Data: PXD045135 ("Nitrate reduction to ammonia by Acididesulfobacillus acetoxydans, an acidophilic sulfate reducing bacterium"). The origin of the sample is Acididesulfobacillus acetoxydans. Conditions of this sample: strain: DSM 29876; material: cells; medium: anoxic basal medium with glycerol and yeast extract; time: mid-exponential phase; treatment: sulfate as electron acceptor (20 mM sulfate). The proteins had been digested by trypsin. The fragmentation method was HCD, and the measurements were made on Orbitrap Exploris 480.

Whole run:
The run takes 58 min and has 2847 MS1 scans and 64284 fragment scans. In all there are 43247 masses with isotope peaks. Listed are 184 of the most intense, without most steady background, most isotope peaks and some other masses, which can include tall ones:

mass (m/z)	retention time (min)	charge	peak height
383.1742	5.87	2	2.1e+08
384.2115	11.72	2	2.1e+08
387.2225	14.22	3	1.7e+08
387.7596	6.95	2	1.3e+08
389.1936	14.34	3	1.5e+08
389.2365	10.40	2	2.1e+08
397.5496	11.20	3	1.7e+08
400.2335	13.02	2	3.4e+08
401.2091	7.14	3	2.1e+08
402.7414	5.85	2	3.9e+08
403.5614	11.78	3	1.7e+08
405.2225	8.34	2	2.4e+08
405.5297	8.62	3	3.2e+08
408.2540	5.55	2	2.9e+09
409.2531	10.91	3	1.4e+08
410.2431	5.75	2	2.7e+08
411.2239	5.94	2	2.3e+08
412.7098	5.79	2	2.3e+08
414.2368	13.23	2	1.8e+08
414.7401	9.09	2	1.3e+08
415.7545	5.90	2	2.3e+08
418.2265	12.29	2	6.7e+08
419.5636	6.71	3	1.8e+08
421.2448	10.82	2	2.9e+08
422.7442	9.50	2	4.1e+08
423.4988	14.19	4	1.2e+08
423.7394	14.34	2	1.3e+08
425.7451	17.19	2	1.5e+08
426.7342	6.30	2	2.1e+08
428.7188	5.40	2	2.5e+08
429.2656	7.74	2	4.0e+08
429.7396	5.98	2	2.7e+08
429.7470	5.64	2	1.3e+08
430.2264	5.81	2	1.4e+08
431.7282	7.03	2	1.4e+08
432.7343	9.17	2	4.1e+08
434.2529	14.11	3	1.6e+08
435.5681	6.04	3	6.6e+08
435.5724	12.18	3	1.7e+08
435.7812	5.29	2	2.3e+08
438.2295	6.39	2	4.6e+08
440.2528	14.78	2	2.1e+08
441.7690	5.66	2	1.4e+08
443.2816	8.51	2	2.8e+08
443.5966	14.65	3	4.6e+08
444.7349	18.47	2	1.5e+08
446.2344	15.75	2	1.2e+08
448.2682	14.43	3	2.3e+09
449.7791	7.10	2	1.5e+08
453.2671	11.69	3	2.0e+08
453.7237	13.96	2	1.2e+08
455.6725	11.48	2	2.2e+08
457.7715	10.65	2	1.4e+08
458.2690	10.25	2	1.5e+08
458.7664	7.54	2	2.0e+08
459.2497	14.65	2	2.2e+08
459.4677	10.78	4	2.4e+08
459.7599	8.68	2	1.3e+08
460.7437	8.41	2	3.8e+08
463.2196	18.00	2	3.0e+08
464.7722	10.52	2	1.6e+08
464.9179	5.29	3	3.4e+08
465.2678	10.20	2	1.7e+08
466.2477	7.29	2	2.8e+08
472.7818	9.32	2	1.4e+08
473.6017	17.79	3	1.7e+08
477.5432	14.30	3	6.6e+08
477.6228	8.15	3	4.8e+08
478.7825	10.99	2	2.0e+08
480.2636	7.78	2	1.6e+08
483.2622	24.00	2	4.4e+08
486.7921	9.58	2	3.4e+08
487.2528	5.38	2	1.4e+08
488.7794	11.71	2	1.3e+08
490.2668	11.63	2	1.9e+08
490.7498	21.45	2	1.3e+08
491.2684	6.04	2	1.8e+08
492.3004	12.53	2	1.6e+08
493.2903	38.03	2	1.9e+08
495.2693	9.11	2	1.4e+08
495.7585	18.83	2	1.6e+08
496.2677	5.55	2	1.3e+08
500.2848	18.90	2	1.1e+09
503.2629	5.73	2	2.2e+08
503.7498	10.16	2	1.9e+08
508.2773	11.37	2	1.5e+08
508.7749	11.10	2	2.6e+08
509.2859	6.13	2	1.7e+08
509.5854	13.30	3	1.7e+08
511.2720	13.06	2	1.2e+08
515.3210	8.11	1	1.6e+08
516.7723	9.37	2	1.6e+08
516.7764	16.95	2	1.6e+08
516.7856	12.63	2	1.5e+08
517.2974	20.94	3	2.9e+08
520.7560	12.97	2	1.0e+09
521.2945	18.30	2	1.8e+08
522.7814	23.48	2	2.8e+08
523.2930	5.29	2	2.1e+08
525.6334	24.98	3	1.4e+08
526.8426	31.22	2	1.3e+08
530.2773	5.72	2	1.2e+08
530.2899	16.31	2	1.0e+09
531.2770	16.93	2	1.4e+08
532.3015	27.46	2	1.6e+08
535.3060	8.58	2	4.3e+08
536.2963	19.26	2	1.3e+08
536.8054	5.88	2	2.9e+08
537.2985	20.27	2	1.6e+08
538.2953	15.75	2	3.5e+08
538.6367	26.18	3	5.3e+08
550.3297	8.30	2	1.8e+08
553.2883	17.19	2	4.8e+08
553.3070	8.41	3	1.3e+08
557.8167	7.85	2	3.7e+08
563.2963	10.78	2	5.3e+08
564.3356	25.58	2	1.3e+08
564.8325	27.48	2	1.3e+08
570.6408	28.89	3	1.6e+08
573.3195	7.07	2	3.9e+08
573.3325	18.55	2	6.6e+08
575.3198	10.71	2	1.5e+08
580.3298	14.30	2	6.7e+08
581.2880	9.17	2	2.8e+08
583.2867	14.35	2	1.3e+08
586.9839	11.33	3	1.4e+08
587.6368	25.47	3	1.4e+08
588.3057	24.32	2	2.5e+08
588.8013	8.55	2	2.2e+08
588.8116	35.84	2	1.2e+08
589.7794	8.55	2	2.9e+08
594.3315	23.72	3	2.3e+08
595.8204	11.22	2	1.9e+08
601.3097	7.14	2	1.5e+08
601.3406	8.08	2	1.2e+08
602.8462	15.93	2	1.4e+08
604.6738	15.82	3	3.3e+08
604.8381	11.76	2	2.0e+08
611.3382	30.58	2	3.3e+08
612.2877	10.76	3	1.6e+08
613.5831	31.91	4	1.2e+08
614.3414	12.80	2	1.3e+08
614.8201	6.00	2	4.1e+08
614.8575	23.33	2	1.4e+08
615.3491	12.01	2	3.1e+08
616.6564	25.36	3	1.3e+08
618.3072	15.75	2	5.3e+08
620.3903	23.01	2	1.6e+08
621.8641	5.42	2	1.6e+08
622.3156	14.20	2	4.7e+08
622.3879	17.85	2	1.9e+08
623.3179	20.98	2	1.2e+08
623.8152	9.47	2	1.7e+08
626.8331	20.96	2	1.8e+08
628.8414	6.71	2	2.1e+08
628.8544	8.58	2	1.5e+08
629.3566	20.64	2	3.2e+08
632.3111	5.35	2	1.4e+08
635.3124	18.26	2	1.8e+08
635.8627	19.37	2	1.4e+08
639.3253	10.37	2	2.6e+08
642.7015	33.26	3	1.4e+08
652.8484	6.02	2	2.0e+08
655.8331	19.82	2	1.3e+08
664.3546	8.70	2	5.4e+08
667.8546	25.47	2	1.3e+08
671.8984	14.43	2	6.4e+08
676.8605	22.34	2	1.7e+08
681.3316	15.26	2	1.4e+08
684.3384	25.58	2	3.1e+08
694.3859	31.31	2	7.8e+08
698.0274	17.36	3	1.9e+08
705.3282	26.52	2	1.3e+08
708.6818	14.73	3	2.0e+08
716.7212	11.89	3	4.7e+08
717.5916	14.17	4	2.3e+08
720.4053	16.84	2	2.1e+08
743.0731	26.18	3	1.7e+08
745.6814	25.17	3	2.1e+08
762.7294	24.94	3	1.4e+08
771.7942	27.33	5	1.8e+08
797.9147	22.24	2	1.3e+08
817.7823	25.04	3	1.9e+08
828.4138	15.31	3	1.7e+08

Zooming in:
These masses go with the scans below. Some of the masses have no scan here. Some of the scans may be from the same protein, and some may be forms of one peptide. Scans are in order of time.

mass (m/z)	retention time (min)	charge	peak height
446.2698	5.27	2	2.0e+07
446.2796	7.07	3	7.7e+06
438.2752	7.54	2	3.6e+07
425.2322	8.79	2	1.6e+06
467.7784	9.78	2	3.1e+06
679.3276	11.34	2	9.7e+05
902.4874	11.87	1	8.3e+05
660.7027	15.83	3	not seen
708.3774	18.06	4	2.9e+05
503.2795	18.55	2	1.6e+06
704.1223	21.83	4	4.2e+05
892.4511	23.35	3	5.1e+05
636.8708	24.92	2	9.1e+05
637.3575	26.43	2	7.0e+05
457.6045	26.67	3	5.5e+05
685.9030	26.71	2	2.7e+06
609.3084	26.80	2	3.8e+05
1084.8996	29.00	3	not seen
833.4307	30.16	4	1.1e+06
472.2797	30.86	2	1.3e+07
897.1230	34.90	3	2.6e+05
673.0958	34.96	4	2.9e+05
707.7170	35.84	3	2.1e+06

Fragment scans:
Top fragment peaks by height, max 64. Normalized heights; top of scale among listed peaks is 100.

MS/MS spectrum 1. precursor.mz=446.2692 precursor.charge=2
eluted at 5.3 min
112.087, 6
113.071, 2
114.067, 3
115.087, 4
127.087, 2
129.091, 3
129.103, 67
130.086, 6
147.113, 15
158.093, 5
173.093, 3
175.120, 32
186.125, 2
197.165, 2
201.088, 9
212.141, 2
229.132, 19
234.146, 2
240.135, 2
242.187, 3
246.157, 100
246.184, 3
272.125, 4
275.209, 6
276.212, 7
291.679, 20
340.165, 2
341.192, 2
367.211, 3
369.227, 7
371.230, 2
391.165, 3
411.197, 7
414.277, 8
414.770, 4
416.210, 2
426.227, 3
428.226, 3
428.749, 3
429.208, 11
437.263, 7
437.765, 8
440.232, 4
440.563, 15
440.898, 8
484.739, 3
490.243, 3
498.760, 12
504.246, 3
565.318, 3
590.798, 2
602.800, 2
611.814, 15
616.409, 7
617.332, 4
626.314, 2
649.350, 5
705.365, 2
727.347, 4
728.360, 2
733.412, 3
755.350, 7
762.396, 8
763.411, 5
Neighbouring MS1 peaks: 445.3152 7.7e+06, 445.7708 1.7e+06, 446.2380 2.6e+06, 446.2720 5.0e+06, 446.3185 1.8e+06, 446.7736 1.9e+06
Interpreted peaks:
129.103,y1-18
130.086,y1-17
147.113,y1
212.141,b2-64
275.209,y2
391.165,b3
437.263,prec-18^2
437.765,prec-17^2
504.246,b4
616.409,y5
617.332,b5
ID: M(ox)KDLLKK
Chance of being right: 0.90
Source protein: Polyhydroxyalkanoate synthesis regulator (DEACI_0844, A0A8S0WEJ7)

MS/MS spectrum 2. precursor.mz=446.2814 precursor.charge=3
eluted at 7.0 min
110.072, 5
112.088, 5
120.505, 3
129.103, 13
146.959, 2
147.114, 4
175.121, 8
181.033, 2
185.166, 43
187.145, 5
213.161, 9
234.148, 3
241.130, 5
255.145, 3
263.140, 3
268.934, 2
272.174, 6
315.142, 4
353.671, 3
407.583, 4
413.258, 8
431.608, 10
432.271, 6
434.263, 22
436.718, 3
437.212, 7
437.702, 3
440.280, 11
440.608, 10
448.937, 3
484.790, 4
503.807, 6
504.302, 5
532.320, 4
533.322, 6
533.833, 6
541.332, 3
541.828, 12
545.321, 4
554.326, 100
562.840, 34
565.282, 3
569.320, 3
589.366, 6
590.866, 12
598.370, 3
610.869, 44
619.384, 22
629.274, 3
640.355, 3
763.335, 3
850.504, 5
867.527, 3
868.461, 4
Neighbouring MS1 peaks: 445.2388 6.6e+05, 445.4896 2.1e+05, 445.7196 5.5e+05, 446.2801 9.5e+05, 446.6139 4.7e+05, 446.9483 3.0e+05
Interpreted peaks:
112.088,Imm-R-17
175.121,y1
185.166,a2
213.161,b2
255.145,y2-17
272.174,y2
413.258,y11^3
434.263,y8^2
440.280,prec-18^3
440.608,prec-17^3
503.807,y9-17^2
554.326,y10-17^2
562.840,y10^2
569.320,y5-17
610.869,y11-17^2
619.384,y11^2
640.355,y6-17
850.504,y8-17
867.527,y8
ID: VITRPIAGTRPR
Chance of being right: 0.90
Source protein: Anthranilate synthase (DEACI_2586, A0A8S0XC57)

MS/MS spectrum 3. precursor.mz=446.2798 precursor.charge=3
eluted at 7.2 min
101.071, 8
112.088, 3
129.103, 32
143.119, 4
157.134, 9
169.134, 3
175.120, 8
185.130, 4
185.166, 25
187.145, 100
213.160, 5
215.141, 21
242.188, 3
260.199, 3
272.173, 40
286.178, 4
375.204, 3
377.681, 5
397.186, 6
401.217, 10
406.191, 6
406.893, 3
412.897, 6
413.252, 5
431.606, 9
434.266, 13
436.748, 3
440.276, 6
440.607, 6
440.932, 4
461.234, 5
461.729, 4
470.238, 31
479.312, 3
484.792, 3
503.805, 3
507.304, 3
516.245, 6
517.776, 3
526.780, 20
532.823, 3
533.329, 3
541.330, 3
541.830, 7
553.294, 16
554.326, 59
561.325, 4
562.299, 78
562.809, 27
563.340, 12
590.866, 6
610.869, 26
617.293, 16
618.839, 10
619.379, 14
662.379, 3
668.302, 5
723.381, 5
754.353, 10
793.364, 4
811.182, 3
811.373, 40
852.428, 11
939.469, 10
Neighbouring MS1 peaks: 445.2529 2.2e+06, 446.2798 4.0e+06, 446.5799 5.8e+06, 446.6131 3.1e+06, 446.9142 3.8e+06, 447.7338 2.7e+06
The same precursor as scan 2 and at about the same time. Recurring here: scan 2's b2, y1, y2, y8^2, y11^2 and y11^3.
Interpreted peaks:
112.088,Imm-R-17
175.120,y1
185.166,a2
213.160,b2
272.173,y2
413.252,y11^3
434.266,y8^2
440.276,prec-18^3
440.607,prec-17^3
503.805,y9-17^2
533.329,b10^2
554.326,y10-17^2
610.869,y11-17^2
619.379,y11^2
ID: VITRPIAGTRPR
Chance of being right: 0.90
Source protein: Anthranilate synthase (DEACI_2586, A0A8S0XC57)
Likely co-fragmented peptide: TLALKGHTDEPR, 3+, precursor 446.58. Ions: b2 215.141, b3 286.178, y3 401.217, y4 516.245, y5 617.293, y6 754.353, y7 811.373, y8 939.469

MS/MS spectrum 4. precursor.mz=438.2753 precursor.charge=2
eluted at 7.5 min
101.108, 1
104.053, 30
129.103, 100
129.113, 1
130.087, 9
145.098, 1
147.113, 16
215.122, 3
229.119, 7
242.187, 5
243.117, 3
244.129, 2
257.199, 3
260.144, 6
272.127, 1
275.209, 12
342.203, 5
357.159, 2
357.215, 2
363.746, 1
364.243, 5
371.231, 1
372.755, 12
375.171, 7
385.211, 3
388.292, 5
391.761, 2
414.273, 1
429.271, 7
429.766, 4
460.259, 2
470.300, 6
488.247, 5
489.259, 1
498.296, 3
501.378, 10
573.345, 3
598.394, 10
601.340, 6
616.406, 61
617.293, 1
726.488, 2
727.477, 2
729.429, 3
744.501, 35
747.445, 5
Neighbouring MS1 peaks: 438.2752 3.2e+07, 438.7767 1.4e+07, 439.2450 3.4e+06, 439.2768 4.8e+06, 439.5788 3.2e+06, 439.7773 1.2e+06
Compared with scan 1, the neutral mass is about 15.99 Da lighter. Recurring here: scan 1's y1, y2 and y5. Shifted by that mass: that scan's b3 to 375.171, b5 to 601.340.
Interpreted peaks:
101.108,Imm-K
104.053,Imm-M
129.103,y1-18
130.087,y1-17
147.113,y1
229.119,DL internal
242.187,LK internal
243.117,b2-17
244.129,KD internal
257.199,y2-18
260.144,b2
275.209,y2
342.203,DLL internal
357.159,b3-18
357.215,KDL internal
363.746,y6-18^2
364.243,y6-17^2
372.755,y6^2
375.171,b3
388.292,y3
429.271,prec-18^2
429.766,prec-17^2
470.300,KDLL internal
501.378,y4
573.345,a5
598.394,y5-18
601.340,b5
616.406,y5
726.488,y6-18
727.477,y6-17
729.429,b6
744.501,y6
ID: MKDLLKK
Chance of being right: 0.99
Source protein: Polyhydroxyalkanoate synthesis regulator (DEACI_0844, A0A8S0WEJ7)

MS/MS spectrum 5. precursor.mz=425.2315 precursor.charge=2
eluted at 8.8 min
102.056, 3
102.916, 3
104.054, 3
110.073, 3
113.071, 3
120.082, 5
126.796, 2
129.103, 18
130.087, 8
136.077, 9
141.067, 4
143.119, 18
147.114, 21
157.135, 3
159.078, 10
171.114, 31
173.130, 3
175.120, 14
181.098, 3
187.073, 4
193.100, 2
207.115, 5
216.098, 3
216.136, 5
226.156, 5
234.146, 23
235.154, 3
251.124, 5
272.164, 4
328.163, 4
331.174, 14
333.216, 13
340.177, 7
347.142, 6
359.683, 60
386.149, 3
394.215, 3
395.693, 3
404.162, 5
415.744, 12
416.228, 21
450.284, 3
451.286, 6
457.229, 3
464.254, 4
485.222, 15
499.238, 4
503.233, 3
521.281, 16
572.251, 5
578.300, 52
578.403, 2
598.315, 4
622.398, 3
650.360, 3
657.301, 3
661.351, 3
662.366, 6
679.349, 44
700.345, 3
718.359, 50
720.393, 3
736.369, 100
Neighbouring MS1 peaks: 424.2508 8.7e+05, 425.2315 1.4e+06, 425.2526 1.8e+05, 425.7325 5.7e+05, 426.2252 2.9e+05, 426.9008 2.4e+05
Interpreted peaks:
104.054,Imm-M
129.103,y1-18
130.087,y1-17
141.067,GT-18 internal
143.119,a2
147.114,y1
159.078,GT internal
171.114,b2
216.098,GTG internal
216.136,y2-18
234.146,y2
272.164,b3
331.174,y7-18^2
333.216,y3
340.177,y7^2
347.142,TGGM internal
359.683,y8-18^2
416.228,prec-18^2
464.254,y4
499.238,b6-18
521.281,y5
578.300,y6
679.349,y7
718.359,y8-18
736.369,y8
ID: LGTGGMVSK
Chance of being right: 0.99
Source protein: Glutamate 5-kinase (proB, A0A8S0WYT8)

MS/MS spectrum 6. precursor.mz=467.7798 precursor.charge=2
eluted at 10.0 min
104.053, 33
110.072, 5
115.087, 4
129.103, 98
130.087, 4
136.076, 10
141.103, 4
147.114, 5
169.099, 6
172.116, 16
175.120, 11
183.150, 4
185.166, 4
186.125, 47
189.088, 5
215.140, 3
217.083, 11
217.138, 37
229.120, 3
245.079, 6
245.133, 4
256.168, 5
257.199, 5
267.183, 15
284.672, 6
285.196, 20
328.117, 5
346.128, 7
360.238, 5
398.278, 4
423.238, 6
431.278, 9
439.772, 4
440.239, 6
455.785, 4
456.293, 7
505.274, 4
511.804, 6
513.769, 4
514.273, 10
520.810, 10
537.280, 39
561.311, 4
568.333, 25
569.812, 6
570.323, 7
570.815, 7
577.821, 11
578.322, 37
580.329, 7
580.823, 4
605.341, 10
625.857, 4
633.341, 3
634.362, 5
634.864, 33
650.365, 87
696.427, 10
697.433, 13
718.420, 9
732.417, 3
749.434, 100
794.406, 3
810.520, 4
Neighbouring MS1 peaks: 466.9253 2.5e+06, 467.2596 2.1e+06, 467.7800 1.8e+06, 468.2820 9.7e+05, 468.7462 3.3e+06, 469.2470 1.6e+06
Interpreted peaks:
169.099,b2-17
175.120,y1
186.125,b2
257.199,a3
267.183,b3-18
285.196,b3
398.278,b4
423.238,y3
537.280,y4
633.341,y5-17
650.365,y5
749.434,y6
ID: GKVINTFR
Chance of being right: 0.99
Source protein: DNA topoisomerase (ATP-hydrolyzing) (DEACI_2839, A0A8S0WH31)

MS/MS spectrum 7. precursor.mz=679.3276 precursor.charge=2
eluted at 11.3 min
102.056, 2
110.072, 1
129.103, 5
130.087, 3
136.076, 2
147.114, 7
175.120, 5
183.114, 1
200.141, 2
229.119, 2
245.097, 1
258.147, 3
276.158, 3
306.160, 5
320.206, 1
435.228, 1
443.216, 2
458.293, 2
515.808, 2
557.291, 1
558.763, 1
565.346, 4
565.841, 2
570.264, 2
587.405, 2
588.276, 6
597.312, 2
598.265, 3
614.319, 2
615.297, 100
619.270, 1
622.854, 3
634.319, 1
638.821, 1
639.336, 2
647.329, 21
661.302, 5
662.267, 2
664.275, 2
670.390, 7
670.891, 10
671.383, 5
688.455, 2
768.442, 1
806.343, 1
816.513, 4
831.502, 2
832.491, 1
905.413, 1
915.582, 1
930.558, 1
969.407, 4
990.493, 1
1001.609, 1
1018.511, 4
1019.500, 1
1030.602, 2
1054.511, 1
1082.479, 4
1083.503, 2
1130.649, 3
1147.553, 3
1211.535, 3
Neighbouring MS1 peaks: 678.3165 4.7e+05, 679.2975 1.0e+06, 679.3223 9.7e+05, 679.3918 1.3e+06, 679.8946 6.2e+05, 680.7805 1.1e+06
Interpreted peaks:
102.056,Imm-E
129.103,y1-18
130.087,y1-17
136.076,Imm-Y
147.114,y1
258.147,y2-18
276.158,y2
570.264,y9-17^2
639.336,y5
647.329,prec-64^2
806.343,b7
905.413,b8-64
969.407,b8
1082.479,b9
1211.535,b10
ID: SNM(ox)DRVSYLEK
Chance of being right: 0.90
Source protein: Anthranilate synthase (DEACI_2586, A0A8S0XC57)

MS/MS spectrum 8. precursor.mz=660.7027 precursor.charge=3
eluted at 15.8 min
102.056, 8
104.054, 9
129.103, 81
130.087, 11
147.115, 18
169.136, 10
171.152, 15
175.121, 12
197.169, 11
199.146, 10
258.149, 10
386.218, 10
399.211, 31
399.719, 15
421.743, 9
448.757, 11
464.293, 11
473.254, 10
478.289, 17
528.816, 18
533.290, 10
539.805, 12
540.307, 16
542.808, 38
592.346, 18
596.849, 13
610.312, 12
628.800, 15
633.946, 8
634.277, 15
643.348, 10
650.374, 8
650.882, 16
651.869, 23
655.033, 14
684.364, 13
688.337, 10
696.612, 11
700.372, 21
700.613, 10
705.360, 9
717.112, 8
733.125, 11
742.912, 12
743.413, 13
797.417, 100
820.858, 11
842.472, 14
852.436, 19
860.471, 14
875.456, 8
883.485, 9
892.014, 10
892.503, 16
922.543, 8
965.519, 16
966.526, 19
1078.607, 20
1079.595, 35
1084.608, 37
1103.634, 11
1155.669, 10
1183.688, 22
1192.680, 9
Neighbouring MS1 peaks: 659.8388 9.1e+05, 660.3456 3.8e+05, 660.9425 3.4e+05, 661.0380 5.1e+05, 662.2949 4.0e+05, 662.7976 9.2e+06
Interpreted peaks:
102.056,Imm-E
129.103,y1-18
130.087,y1-17
147.115,y1
399.211,y7^2
421.743,b7^2
448.757,y8^2
478.289,b8^2
542.808,b9^2
592.346,b10^2
655.033,prec-17^3
700.372,y6
797.417,y7
842.472,b7
1084.608,b9
1183.688,b10
ID: VKERLSELEVPSHETVK
Chance of being right: 0.90
Source protein: Polyhydroxyalkanoate synthesis regulator (DEACI_0844, A0A8S0WEJ7)

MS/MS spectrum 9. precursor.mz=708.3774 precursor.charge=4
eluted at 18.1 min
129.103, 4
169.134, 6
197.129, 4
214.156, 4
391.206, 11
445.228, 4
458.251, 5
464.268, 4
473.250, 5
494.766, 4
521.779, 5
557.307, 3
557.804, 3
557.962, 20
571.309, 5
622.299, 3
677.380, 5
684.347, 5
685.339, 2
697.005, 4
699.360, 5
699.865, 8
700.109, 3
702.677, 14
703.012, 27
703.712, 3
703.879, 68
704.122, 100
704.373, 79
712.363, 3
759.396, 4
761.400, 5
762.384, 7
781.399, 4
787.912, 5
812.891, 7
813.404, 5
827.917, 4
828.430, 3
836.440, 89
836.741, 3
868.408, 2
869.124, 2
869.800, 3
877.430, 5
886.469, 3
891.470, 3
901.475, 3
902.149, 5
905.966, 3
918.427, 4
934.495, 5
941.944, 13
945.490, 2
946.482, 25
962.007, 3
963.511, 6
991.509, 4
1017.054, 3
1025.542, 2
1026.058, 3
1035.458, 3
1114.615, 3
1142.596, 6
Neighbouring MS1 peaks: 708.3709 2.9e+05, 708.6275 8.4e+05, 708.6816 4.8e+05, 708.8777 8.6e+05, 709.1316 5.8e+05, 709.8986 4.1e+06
Interpreted peaks:
169.134,PV-28 internal
197.129,PV internal
391.206,y6^2
445.228,b9-17^2
458.251,y3
464.268,b4-17
473.250,b10-18^2
521.779,b11-18^2
557.962,y14^3
571.309,b12-18^2
684.347,y5
703.879,prec-18^4
704.122,prec-17^4
704.373,prec-17^4 M+1
759.396,y12^2
761.400,b7-17
781.399,y6
787.912,y13^2
827.917,y14-17^2
836.440,y14^2
869.124,y24^3
891.470,y7-18
901.475,y25^3
934.495,y16^2
945.490,b10-18
946.482,b10-17
963.511,b10
991.509,y18^2
1025.542,b20^2
1142.596,b12-17
ID: QPVRPAEAGGPVPGPPREEKPPEPWR
Chance of being right: 0.90
Source protein: Anthranilate synthase (DEACI_2586, A0A8S0XC57)

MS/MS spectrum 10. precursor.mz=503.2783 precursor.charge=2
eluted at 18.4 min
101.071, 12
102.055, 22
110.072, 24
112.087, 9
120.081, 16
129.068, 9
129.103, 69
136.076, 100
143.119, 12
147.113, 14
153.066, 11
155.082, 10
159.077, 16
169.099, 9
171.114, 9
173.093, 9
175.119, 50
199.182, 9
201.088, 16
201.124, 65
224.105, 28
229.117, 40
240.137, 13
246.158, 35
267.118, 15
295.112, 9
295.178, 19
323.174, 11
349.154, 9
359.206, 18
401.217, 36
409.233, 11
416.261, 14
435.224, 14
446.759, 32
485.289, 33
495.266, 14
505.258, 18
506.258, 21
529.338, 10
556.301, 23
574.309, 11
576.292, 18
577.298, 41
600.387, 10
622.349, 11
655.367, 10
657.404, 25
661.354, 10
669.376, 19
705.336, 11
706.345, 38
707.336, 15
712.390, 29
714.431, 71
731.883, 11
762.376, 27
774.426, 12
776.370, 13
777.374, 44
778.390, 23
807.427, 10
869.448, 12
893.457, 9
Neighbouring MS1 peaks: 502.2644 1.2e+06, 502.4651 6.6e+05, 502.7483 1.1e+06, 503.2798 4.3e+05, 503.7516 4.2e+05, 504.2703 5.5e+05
Interpreted peaks:
101.071,a2
112.087,Imm-R-17
129.068,b2
136.076,Imm-Y
175.119,y1
246.158,y2
349.154,b4
416.261,y4
529.338,y5
600.387,y6
657.404,y7
714.431,y8
ID: GAYGGALGIAR
Chance of being right: 0.99
Source protein: Anthranilate synthase (DEACI_2586, A0A8S0XC57)

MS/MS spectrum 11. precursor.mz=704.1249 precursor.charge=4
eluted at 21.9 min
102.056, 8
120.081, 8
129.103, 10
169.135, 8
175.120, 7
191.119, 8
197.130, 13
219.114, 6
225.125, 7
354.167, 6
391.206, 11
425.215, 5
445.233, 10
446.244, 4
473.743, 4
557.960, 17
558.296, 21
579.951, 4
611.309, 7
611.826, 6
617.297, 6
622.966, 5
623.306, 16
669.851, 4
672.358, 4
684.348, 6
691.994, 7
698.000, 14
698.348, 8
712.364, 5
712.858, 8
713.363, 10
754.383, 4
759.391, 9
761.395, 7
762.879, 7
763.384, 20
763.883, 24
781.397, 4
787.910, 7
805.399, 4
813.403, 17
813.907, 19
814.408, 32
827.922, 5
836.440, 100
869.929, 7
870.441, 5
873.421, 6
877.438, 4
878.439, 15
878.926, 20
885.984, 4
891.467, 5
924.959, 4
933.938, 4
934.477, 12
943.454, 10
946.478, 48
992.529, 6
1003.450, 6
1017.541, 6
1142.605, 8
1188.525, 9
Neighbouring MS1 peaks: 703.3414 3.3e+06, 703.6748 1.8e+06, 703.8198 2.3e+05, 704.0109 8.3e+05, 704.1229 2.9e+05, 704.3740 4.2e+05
Against scan 9, this peptide measures about 17.01 Da lighter. Recurring here: that scan's y5, y6, y6^2, y12^2, y13^2, y14^2 and y14^3.
Interpreted peaks:
102.056,Imm-E
169.135,PV-28 internal
175.120,y1
197.130,PV internal
391.206,y6^2
445.233,b9^2
446.244,b4-18
473.743,b10^2
557.960,y14^3
558.296,y14^3 M+1
611.826,b13-17^2
684.348,y5
759.391,y12^2
761.395,b7
763.384,y6-18
781.397,y6
787.910,y13^2
814.408,b8-18
827.922,y14-17^2
836.440,y14^2
885.984,y15^2
946.478,b10
1142.605,b12
ID: (pyro)-QPVRPAEAGGPVPGPPREEKPPEPWR
Chance of being right: 0.90
Source protein: Anthranilate synthase (DEACI_2586, A0A8S0XC57)

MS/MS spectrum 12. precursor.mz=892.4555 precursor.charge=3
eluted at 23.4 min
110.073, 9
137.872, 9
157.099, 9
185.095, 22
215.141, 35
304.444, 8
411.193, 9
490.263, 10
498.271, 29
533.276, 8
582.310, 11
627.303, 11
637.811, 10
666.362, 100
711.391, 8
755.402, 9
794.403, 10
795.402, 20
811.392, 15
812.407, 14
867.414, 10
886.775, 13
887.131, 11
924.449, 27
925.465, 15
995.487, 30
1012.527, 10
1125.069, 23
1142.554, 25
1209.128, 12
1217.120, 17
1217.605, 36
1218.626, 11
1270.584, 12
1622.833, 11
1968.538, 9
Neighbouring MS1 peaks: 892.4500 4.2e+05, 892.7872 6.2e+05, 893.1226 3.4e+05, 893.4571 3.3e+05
Interpreted peaks:
157.099,VG internal
185.095,PS internal
215.141,a2
411.193,PSPE internal
498.271,y4
627.303,y11-17^2
666.362,y6
795.402,y7
886.775,prec-17^3
924.449,y8
925.465,b9
995.487,y9
1125.069,y21^2
1142.554,y10
1217.120,y23^2
1622.833,y15
ID: EIPSPEGSKQPVGVQFAEEPAPPER
Chance of being right: 0.90
Source protein: Anthranilate synthase (DEACI_2586, A0A8S0XC57)

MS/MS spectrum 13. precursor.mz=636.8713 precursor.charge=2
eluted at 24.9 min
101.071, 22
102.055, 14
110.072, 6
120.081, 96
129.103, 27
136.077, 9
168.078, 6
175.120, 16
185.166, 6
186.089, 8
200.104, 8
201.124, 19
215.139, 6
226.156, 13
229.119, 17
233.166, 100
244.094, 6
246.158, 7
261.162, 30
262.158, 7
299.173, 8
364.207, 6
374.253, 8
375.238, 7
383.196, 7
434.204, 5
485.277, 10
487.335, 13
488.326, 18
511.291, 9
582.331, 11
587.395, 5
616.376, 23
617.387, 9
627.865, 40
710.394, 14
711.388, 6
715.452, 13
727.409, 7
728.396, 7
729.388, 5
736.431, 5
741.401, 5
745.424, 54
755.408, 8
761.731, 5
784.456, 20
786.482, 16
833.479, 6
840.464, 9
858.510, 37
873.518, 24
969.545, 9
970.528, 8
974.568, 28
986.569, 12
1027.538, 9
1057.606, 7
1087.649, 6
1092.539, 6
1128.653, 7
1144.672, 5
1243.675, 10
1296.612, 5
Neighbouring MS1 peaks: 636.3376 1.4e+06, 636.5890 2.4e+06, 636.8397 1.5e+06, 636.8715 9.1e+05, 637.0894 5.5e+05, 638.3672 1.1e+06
Interpreted peaks:
101.071,a1
168.078,b2-18
175.120,y1
186.089,b2
299.173,b3
375.238,y3
383.196,b4-17
488.326,y4
587.395,y5
627.865,prec-18^2
715.452,y6
786.482,y7
873.518,y8
974.568,y9
1087.649,y10
1144.672,y11
ID: QGLTSAQVLLSR
Chance of being right: 0.99
Source protein: Glutamate 5-kinase (proB, A0A8S0WYT8)

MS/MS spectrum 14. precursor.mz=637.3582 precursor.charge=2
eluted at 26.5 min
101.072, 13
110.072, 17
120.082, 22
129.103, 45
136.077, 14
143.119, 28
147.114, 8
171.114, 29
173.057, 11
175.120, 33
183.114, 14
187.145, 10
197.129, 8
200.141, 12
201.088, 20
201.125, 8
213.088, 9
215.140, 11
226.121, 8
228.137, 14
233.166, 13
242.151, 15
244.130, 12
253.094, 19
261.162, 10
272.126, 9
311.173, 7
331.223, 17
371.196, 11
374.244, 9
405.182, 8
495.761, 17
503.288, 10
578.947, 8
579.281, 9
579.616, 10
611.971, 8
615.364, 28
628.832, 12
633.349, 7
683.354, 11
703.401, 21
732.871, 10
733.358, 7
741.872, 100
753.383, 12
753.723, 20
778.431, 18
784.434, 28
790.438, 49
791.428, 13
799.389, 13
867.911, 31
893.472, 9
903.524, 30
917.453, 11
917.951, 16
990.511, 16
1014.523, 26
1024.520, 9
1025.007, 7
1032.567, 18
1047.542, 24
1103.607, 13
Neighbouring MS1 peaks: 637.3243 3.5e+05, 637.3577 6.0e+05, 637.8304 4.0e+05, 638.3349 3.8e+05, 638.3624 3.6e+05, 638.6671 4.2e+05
Interpreted peaks:
101.072,Imm-Q
129.103,y1-18
143.119,a2
147.114,y1
171.114,b2
242.151,b3
371.196,b4
374.244,y3
503.288,y4
703.401,y6
790.438,y7
903.524,y8
1032.567,y9
1103.607,y10
ID: GLAELSSLEVQK
Chance of being right: 0.99
Source protein: Glutamate 5-kinase (proB, A0A8S0WYT8)

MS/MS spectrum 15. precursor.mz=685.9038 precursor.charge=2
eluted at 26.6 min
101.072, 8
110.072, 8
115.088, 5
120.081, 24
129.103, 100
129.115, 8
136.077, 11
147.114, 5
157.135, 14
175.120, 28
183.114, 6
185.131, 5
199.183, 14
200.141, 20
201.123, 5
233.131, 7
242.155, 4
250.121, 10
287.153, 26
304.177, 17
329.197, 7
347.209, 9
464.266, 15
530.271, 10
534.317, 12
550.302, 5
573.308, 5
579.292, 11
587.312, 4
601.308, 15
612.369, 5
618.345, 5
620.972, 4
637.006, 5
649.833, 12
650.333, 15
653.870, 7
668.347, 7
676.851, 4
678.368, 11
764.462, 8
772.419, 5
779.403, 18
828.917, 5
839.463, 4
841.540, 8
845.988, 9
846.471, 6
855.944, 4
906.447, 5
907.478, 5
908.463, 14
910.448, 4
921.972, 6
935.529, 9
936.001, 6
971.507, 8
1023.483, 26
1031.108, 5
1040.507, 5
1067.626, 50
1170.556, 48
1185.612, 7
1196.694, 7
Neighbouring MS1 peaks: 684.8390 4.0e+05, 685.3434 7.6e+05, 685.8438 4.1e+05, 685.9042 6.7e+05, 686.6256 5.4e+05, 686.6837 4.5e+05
Interpreted peaks:
101.072,Imm-Q
120.081,Imm-F
129.115,Imm-R
175.120,y1
287.153,b2-17
304.177,b2
530.271,b4
534.317,y10^2
601.308,b5
612.369,y11^2
841.540,y8
1067.626,y10
1196.694,b11
ID: FRPEAGILQLAR
Chance of being right: 0.90
Source protein: Anthranilate synthase (DEACI_2586, A0A8S0XC57)
Likely co-fragmented peptide: AKFDETVDAAFR, 2+, precursor 685.34. Ions: b2 200.141, b3 347.209, y4 464.266, y5 579.292, y7 779.403, y9 1023.483

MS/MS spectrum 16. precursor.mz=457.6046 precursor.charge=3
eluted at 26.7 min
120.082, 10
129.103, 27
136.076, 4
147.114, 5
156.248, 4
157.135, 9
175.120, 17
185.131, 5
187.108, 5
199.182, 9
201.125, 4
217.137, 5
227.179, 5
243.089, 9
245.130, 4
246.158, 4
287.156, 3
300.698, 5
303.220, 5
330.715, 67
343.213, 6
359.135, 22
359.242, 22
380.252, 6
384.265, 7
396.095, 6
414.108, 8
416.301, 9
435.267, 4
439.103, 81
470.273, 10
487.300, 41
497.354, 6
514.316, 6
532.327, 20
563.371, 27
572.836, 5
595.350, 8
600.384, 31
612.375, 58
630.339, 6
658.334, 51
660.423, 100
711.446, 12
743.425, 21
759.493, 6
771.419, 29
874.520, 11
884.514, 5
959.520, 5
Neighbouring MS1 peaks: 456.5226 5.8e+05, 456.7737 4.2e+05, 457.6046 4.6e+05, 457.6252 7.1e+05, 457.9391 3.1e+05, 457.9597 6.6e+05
Interpreted peaks:
120.082,Imm-F
175.120,y1
246.158,y2
287.156,b2-17
300.698,y5^2
359.242,y3
470.273,y4-17
487.300,y4
600.384,y5
612.375,y11^2
630.339,a6
658.334,b6
743.425,a7
771.419,b7
884.514,b8
ID: FRPEAGILQLAR
Chance of being right: 0.98
Source protein: Anthranilate synthase (DEACI_2586, A0A8S0XC57)
Likely co-fragmented peptide: KLAAIDVPFLRK, 3+, precursor 457.63. Ions: y1 147.114, b4 384.265, y3 416.301, y4 563.371, y5 660.423, b7 711.446, y6 759.493, y7 874.520

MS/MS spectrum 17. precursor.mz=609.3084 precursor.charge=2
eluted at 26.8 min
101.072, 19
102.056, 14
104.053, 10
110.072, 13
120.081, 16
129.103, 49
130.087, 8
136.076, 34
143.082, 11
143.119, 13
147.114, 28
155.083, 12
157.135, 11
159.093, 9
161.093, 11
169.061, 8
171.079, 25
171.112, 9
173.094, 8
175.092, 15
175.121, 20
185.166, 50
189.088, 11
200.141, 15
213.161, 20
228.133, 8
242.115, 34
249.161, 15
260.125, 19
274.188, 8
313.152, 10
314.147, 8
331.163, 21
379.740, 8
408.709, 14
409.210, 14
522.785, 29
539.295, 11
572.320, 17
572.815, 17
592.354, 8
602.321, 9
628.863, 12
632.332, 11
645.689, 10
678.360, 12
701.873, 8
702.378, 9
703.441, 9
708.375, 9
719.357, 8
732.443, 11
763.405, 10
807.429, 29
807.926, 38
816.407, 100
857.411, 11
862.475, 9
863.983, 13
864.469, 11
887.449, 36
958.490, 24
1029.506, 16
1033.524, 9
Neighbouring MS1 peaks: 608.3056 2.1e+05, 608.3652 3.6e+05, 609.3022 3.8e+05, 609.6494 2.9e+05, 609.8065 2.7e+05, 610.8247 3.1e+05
Interpreted peaks:
120.081,Imm-F
136.076,Imm-Y
161.093,a2
171.079,b2-18
175.121,y1
189.088,b2
242.115,b3-18
260.125,b3
313.152,b4-18
331.163,b4
408.709,y6^2
409.210,y6^2 M+1
632.332,y4
719.357,y5
816.407,y6
887.449,y7
958.490,y8
ID: STAAAPSYFFR
Chance of being right: 0.99
Source protein: Anthranilate synthase (DEACI_2586, A0A8S0XC57)

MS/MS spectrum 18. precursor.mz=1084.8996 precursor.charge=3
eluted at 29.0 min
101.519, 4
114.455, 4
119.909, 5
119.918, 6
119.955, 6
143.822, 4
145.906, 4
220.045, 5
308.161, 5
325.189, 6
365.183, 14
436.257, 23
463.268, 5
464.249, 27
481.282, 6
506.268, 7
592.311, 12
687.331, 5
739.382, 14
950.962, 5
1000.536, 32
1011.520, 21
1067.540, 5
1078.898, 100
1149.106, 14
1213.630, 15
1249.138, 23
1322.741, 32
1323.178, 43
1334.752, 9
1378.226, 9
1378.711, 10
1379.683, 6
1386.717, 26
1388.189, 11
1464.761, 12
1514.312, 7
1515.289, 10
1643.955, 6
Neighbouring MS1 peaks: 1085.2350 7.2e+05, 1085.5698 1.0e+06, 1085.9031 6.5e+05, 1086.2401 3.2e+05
Interpreted peaks:
308.161,b3-17
325.189,b3
365.183,b4-17
463.268,b5-18
464.249,b5-17
481.282,b5
506.268,y11^2
592.311,b6-17
739.382,b7-17
950.962,b18-18^2
1000.536,y20^2
1011.520,y11
1067.540,b10-18
1078.898,prec-18^3
1149.106,y23^2
1213.630,y24^2
1249.138,y25^2
1334.752,y14
1386.717,y27^2
1464.761,y29^2
1514.312,y30^2
ID: QPVGVQFAEEPAPPERGEPILPAEGSLAGGPR
Chance of being right: 0.90
Source protein: Anthranilate synthase (DEACI_2586, A0A8S0XC57)

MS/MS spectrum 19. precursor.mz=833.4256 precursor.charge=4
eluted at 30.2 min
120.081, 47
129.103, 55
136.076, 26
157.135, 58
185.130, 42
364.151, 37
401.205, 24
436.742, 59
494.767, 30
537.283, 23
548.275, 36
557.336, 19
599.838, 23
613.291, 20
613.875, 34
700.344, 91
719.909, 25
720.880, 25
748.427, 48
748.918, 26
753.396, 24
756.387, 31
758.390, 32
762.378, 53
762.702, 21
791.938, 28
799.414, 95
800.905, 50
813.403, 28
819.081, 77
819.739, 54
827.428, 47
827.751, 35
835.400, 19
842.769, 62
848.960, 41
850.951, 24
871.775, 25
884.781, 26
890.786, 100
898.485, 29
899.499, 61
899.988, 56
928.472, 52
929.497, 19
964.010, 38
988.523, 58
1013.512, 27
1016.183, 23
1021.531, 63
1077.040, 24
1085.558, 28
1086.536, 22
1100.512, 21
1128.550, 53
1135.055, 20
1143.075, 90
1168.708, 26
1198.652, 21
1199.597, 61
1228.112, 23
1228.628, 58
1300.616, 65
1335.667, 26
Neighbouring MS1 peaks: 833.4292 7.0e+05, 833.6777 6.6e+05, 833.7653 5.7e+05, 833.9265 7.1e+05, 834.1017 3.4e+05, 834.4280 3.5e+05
Interpreted peaks:
120.081,Imm-F
157.135,a2
185.130,b2
364.151,TDF internal
401.205,b4
436.742,y9^2
548.275,b5
557.336,y11^2
613.875,y12^2
719.909,y14^2
748.427,y15^2
758.390,y8-17
762.378,y22^3
791.938,y16^2
819.081,y24^3
842.769,y25^3
848.960,y17^2
871.775,y26^3
890.786,y27^3
899.499,y18^2
928.472,y28^3
964.010,y19^2
1021.531,y20^2
1077.040,y21-17^2
1085.558,y21^2
1143.075,y22^2
1199.597,y23^2
1228.112,y24^2
1335.667,y27^2
ID: AITDFLGSAGIDQDETNSGPDLKIPGRGVSGSR
Chance of being right: 0.99
Source protein: Anthranilate synthase (DEACI_2586, A0A8S0XC57)
Likely co-fragmented peptide: KGIKFQNGDPLTADDVVYTFNR, 3+, precursor 833.43. Ions: y4 537.283, y5 700.344, y6 799.414, y7 898.485, b9 988.523, y8 1013.512

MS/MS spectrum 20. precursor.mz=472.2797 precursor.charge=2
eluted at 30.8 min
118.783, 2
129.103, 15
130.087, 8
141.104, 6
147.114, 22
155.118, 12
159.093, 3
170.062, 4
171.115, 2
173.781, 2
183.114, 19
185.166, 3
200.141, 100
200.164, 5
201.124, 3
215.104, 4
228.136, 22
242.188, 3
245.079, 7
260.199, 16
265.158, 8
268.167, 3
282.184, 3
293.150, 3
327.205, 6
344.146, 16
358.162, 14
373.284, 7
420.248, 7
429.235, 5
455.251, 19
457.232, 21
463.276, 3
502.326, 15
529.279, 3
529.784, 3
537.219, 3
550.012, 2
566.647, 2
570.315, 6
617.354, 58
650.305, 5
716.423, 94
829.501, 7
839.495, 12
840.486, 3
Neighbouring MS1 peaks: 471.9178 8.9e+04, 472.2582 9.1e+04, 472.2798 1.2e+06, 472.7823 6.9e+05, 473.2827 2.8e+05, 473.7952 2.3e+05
Interpreted peaks:
129.103,y1-18
130.087,y1-17
147.114,y1
200.141,a2
215.104,VD internal
228.136,b2
242.188,y2-18
245.079,DE internal
260.199,y2
327.205,b3
344.146,VDE internal
358.162,DEL internal
373.284,y3
457.232,LVDE internal
463.276,prec-18^2
502.326,y4
617.354,y5
716.423,y6
829.501,y7
ID: NLVDELIK
Chance of being right: 0.99
Source protein: Polyhydroxyalkanoate synthesis regulator (DEACI_0844, A0A8S0WEJ7)

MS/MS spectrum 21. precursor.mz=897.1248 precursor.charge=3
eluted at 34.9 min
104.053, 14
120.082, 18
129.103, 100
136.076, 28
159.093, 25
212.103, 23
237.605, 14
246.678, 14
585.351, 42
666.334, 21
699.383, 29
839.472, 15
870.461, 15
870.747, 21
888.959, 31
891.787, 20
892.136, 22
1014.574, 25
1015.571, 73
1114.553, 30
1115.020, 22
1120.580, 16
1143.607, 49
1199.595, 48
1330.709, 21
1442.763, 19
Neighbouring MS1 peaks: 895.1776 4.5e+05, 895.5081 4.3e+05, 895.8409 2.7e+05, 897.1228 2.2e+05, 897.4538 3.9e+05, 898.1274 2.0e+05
Interpreted peaks:
104.053,Imm-M
129.103,y1-18
136.076,Imm-Y
159.093,Imm-W
212.103,NP internal
585.351,y5
699.383,y6
1014.574,y9
1114.553,y19^2
1143.607,y10
1199.595,y21^2
1442.763,y12
ID: YKGLGEMNPEQLWETTLNPANRK
Chance of being right: 0.90
Source protein: DNA topoisomerase (ATP-hydrolyzing) (DEACI_2839, A0A8S0WH31)

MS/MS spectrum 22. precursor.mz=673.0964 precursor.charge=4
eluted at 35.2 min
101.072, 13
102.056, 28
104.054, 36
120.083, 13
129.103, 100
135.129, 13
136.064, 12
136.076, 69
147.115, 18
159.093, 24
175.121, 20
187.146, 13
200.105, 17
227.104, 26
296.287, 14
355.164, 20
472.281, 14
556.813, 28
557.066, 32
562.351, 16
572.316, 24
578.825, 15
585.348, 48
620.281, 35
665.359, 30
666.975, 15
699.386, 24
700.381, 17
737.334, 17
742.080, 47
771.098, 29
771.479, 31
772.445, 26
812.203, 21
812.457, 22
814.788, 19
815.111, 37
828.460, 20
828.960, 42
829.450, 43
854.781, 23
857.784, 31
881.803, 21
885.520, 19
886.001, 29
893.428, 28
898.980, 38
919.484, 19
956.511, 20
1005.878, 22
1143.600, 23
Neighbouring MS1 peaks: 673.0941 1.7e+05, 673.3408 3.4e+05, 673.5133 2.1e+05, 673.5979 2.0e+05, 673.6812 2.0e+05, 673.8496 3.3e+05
Interpreted peaks:
101.072,Imm-Q
102.056,Imm-E
104.054,Imm-M
129.103,y1-18
136.076,Imm-Y
147.115,y1
159.093,Imm-W
355.164,PEQ internal
572.316,y10^2
585.348,y5
665.359,y11^2
699.386,y6
893.428,b8
898.980,y15^2
ID: YKGLGEMNPEQLWETTLNPANRK
Chance of being right: 0.90
Source protein: DNA topoisomerase (ATP-hydrolyzing) (DEACI_2839, A0A8S0WH31)

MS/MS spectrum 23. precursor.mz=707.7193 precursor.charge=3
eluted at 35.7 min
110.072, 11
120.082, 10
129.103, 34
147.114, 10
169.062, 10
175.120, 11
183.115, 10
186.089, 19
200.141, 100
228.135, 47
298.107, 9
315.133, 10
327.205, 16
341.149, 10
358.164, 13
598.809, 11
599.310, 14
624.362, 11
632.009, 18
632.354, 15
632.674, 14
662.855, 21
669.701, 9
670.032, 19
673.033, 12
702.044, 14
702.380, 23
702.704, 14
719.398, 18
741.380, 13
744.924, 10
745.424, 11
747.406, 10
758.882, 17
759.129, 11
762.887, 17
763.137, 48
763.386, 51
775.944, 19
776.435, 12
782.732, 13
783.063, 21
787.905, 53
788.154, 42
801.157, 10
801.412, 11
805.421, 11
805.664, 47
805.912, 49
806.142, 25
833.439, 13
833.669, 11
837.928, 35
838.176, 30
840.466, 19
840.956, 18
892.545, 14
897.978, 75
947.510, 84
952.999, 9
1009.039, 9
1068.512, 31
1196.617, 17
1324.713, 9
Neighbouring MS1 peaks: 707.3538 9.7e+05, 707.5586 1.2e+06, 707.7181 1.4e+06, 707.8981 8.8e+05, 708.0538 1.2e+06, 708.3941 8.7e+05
Against scan 20, the neutral mass is about 1177.59 Da heavier. The peaks in common include scan 20's b2 and b3. Moved by the same mass: scan 20's y1 to 1324.713 (y11 here).
Interpreted peaks:
110.072,Imm-H
175.120,y1
200.141,a2
228.135,b2
327.205,b3
358.164,DEL internal
598.809,y10^2
599.310,y10^2 M+1
624.362,y5
632.009,y16^3
662.855,y11^2
669.701,y17^3
670.032,y17^3 M+1
702.044,prec-17^3
702.380,prec-17^3 M+1
719.398,y12^2
775.944,y13^2
840.466,y14^2
897.978,y15^2
947.510,y16^2
1068.512,y9
1196.617,y10
1324.713,y11
ID: NLVDELIKKGEEEHQALR
Chance of being right: 0.99
Source protein: Polyhydroxyalkanoate synthesis regulator (DEACI_0844, A0A8S0WEJ7)

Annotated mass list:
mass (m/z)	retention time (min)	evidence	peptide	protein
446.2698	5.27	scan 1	M(ox)KDLLKK	Polyhydroxyalkanoate synthesis regulator (A0A8S0WEJ7)
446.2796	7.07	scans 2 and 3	VITRPIAGTRPR	Anthranilate synthase (A0A8S0XC57)
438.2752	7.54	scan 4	MKDLLKK	Polyhydroxyalkanoate synthesis regulator (A0A8S0WEJ7)
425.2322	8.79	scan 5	LGTGGMVSK	proB
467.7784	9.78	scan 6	GKVINTFR	DNA topoisomerase (ATP-hydrolyzing) (A0A8S0WH31)
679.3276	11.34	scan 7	SNM(ox)DRVSYLEK	Anthranilate synthase (A0A8S0XC57)
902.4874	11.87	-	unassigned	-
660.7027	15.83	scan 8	VKERLSELEVPSHETVK	Polyhydroxyalkanoate synthesis regulator (A0A8S0WEJ7)
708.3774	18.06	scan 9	QPVRPAEAGGPVPGPPREEKPPEPWR	Anthranilate synthase (A0A8S0XC57)
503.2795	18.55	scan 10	GAYGGALGIAR	Anthranilate synthase (A0A8S0XC57)
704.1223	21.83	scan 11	(pyro)-QPVRPAEAGGPVPGPPREEKPPEPWR	Anthranilate synthase (A0A8S0XC57)
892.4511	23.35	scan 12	EIPSPEGSKQPVGVQFAEEPAPPER	Anthranilate synthase (A0A8S0XC57)
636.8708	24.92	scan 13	QGLTSAQVLLSR	proB
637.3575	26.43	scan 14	GLAELSSLEVQK	proB
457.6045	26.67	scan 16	FRPEAGILQLAR	Anthranilate synthase (A0A8S0XC57)
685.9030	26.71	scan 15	FRPEAGILQLAR	Anthranilate synthase (A0A8S0XC57)
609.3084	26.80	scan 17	STAAAPSYFFR	Anthranilate synthase (A0A8S0XC57)
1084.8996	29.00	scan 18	QPVGVQFAEEPAPPERGEPILPAEGSLAGGPR	Anthranilate synthase (A0A8S0XC57)
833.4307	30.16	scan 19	AITDFLGSAGIDQDETNSGPDLKIPGRGVSGSR	Anthranilate synthase (A0A8S0XC57)
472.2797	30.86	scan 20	NLVDELIK	Polyhydroxyalkanoate synthesis regulator (A0A8S0WEJ7)
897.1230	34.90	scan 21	YKGLGEMNPEQLWETTLNPANRK	DNA topoisomerase (ATP-hydrolyzing) (A0A8S0WH31)
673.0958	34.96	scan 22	YKGLGEMNPEQLWETTLNPANRK	DNA topoisomerase (ATP-hydrolyzing) (A0A8S0WH31)
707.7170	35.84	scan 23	NLVDELIKKGEEEHQALR	Polyhydroxyalkanoate synthesis regulator (A0A8S0WEJ7)

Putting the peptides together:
- Scans 1, 4, 8, 20 and 23: 4 peptides of Polyhydroxyalkanoate synthesis regulator (DEACI_0844, A0A8S0WEJ7). These scans cover residues 1-7, 43-60 and 71-87 of its 107 residues.
- Scans 2, 3, 7, 9, 10, 11, 12, 15, 16, 17, 18 and 19: 9 peptides of Anthranilate synthase (DEACI_2586, A0A8S0XC57). These scans cover residues 65-76, 167-177, 214-246, 256-296, 303-339, 411-422 and 531-541 of its 602 residues.
- Scans 5, 13 and 14: 3 peptides of Glutamate 5-kinase (proB, A0A8S0WYT8). These scans cover residues 95-106, 209-217 and 328-339 of its 381 residues.
- Scans 6, 21 and 22: 2 peptides of DNA topoisomerase (ATP-hydrolyzing) (DEACI_2839, A0A8S0WH31). These scans cover residues 450-457 and 569-591 of its 633 residues.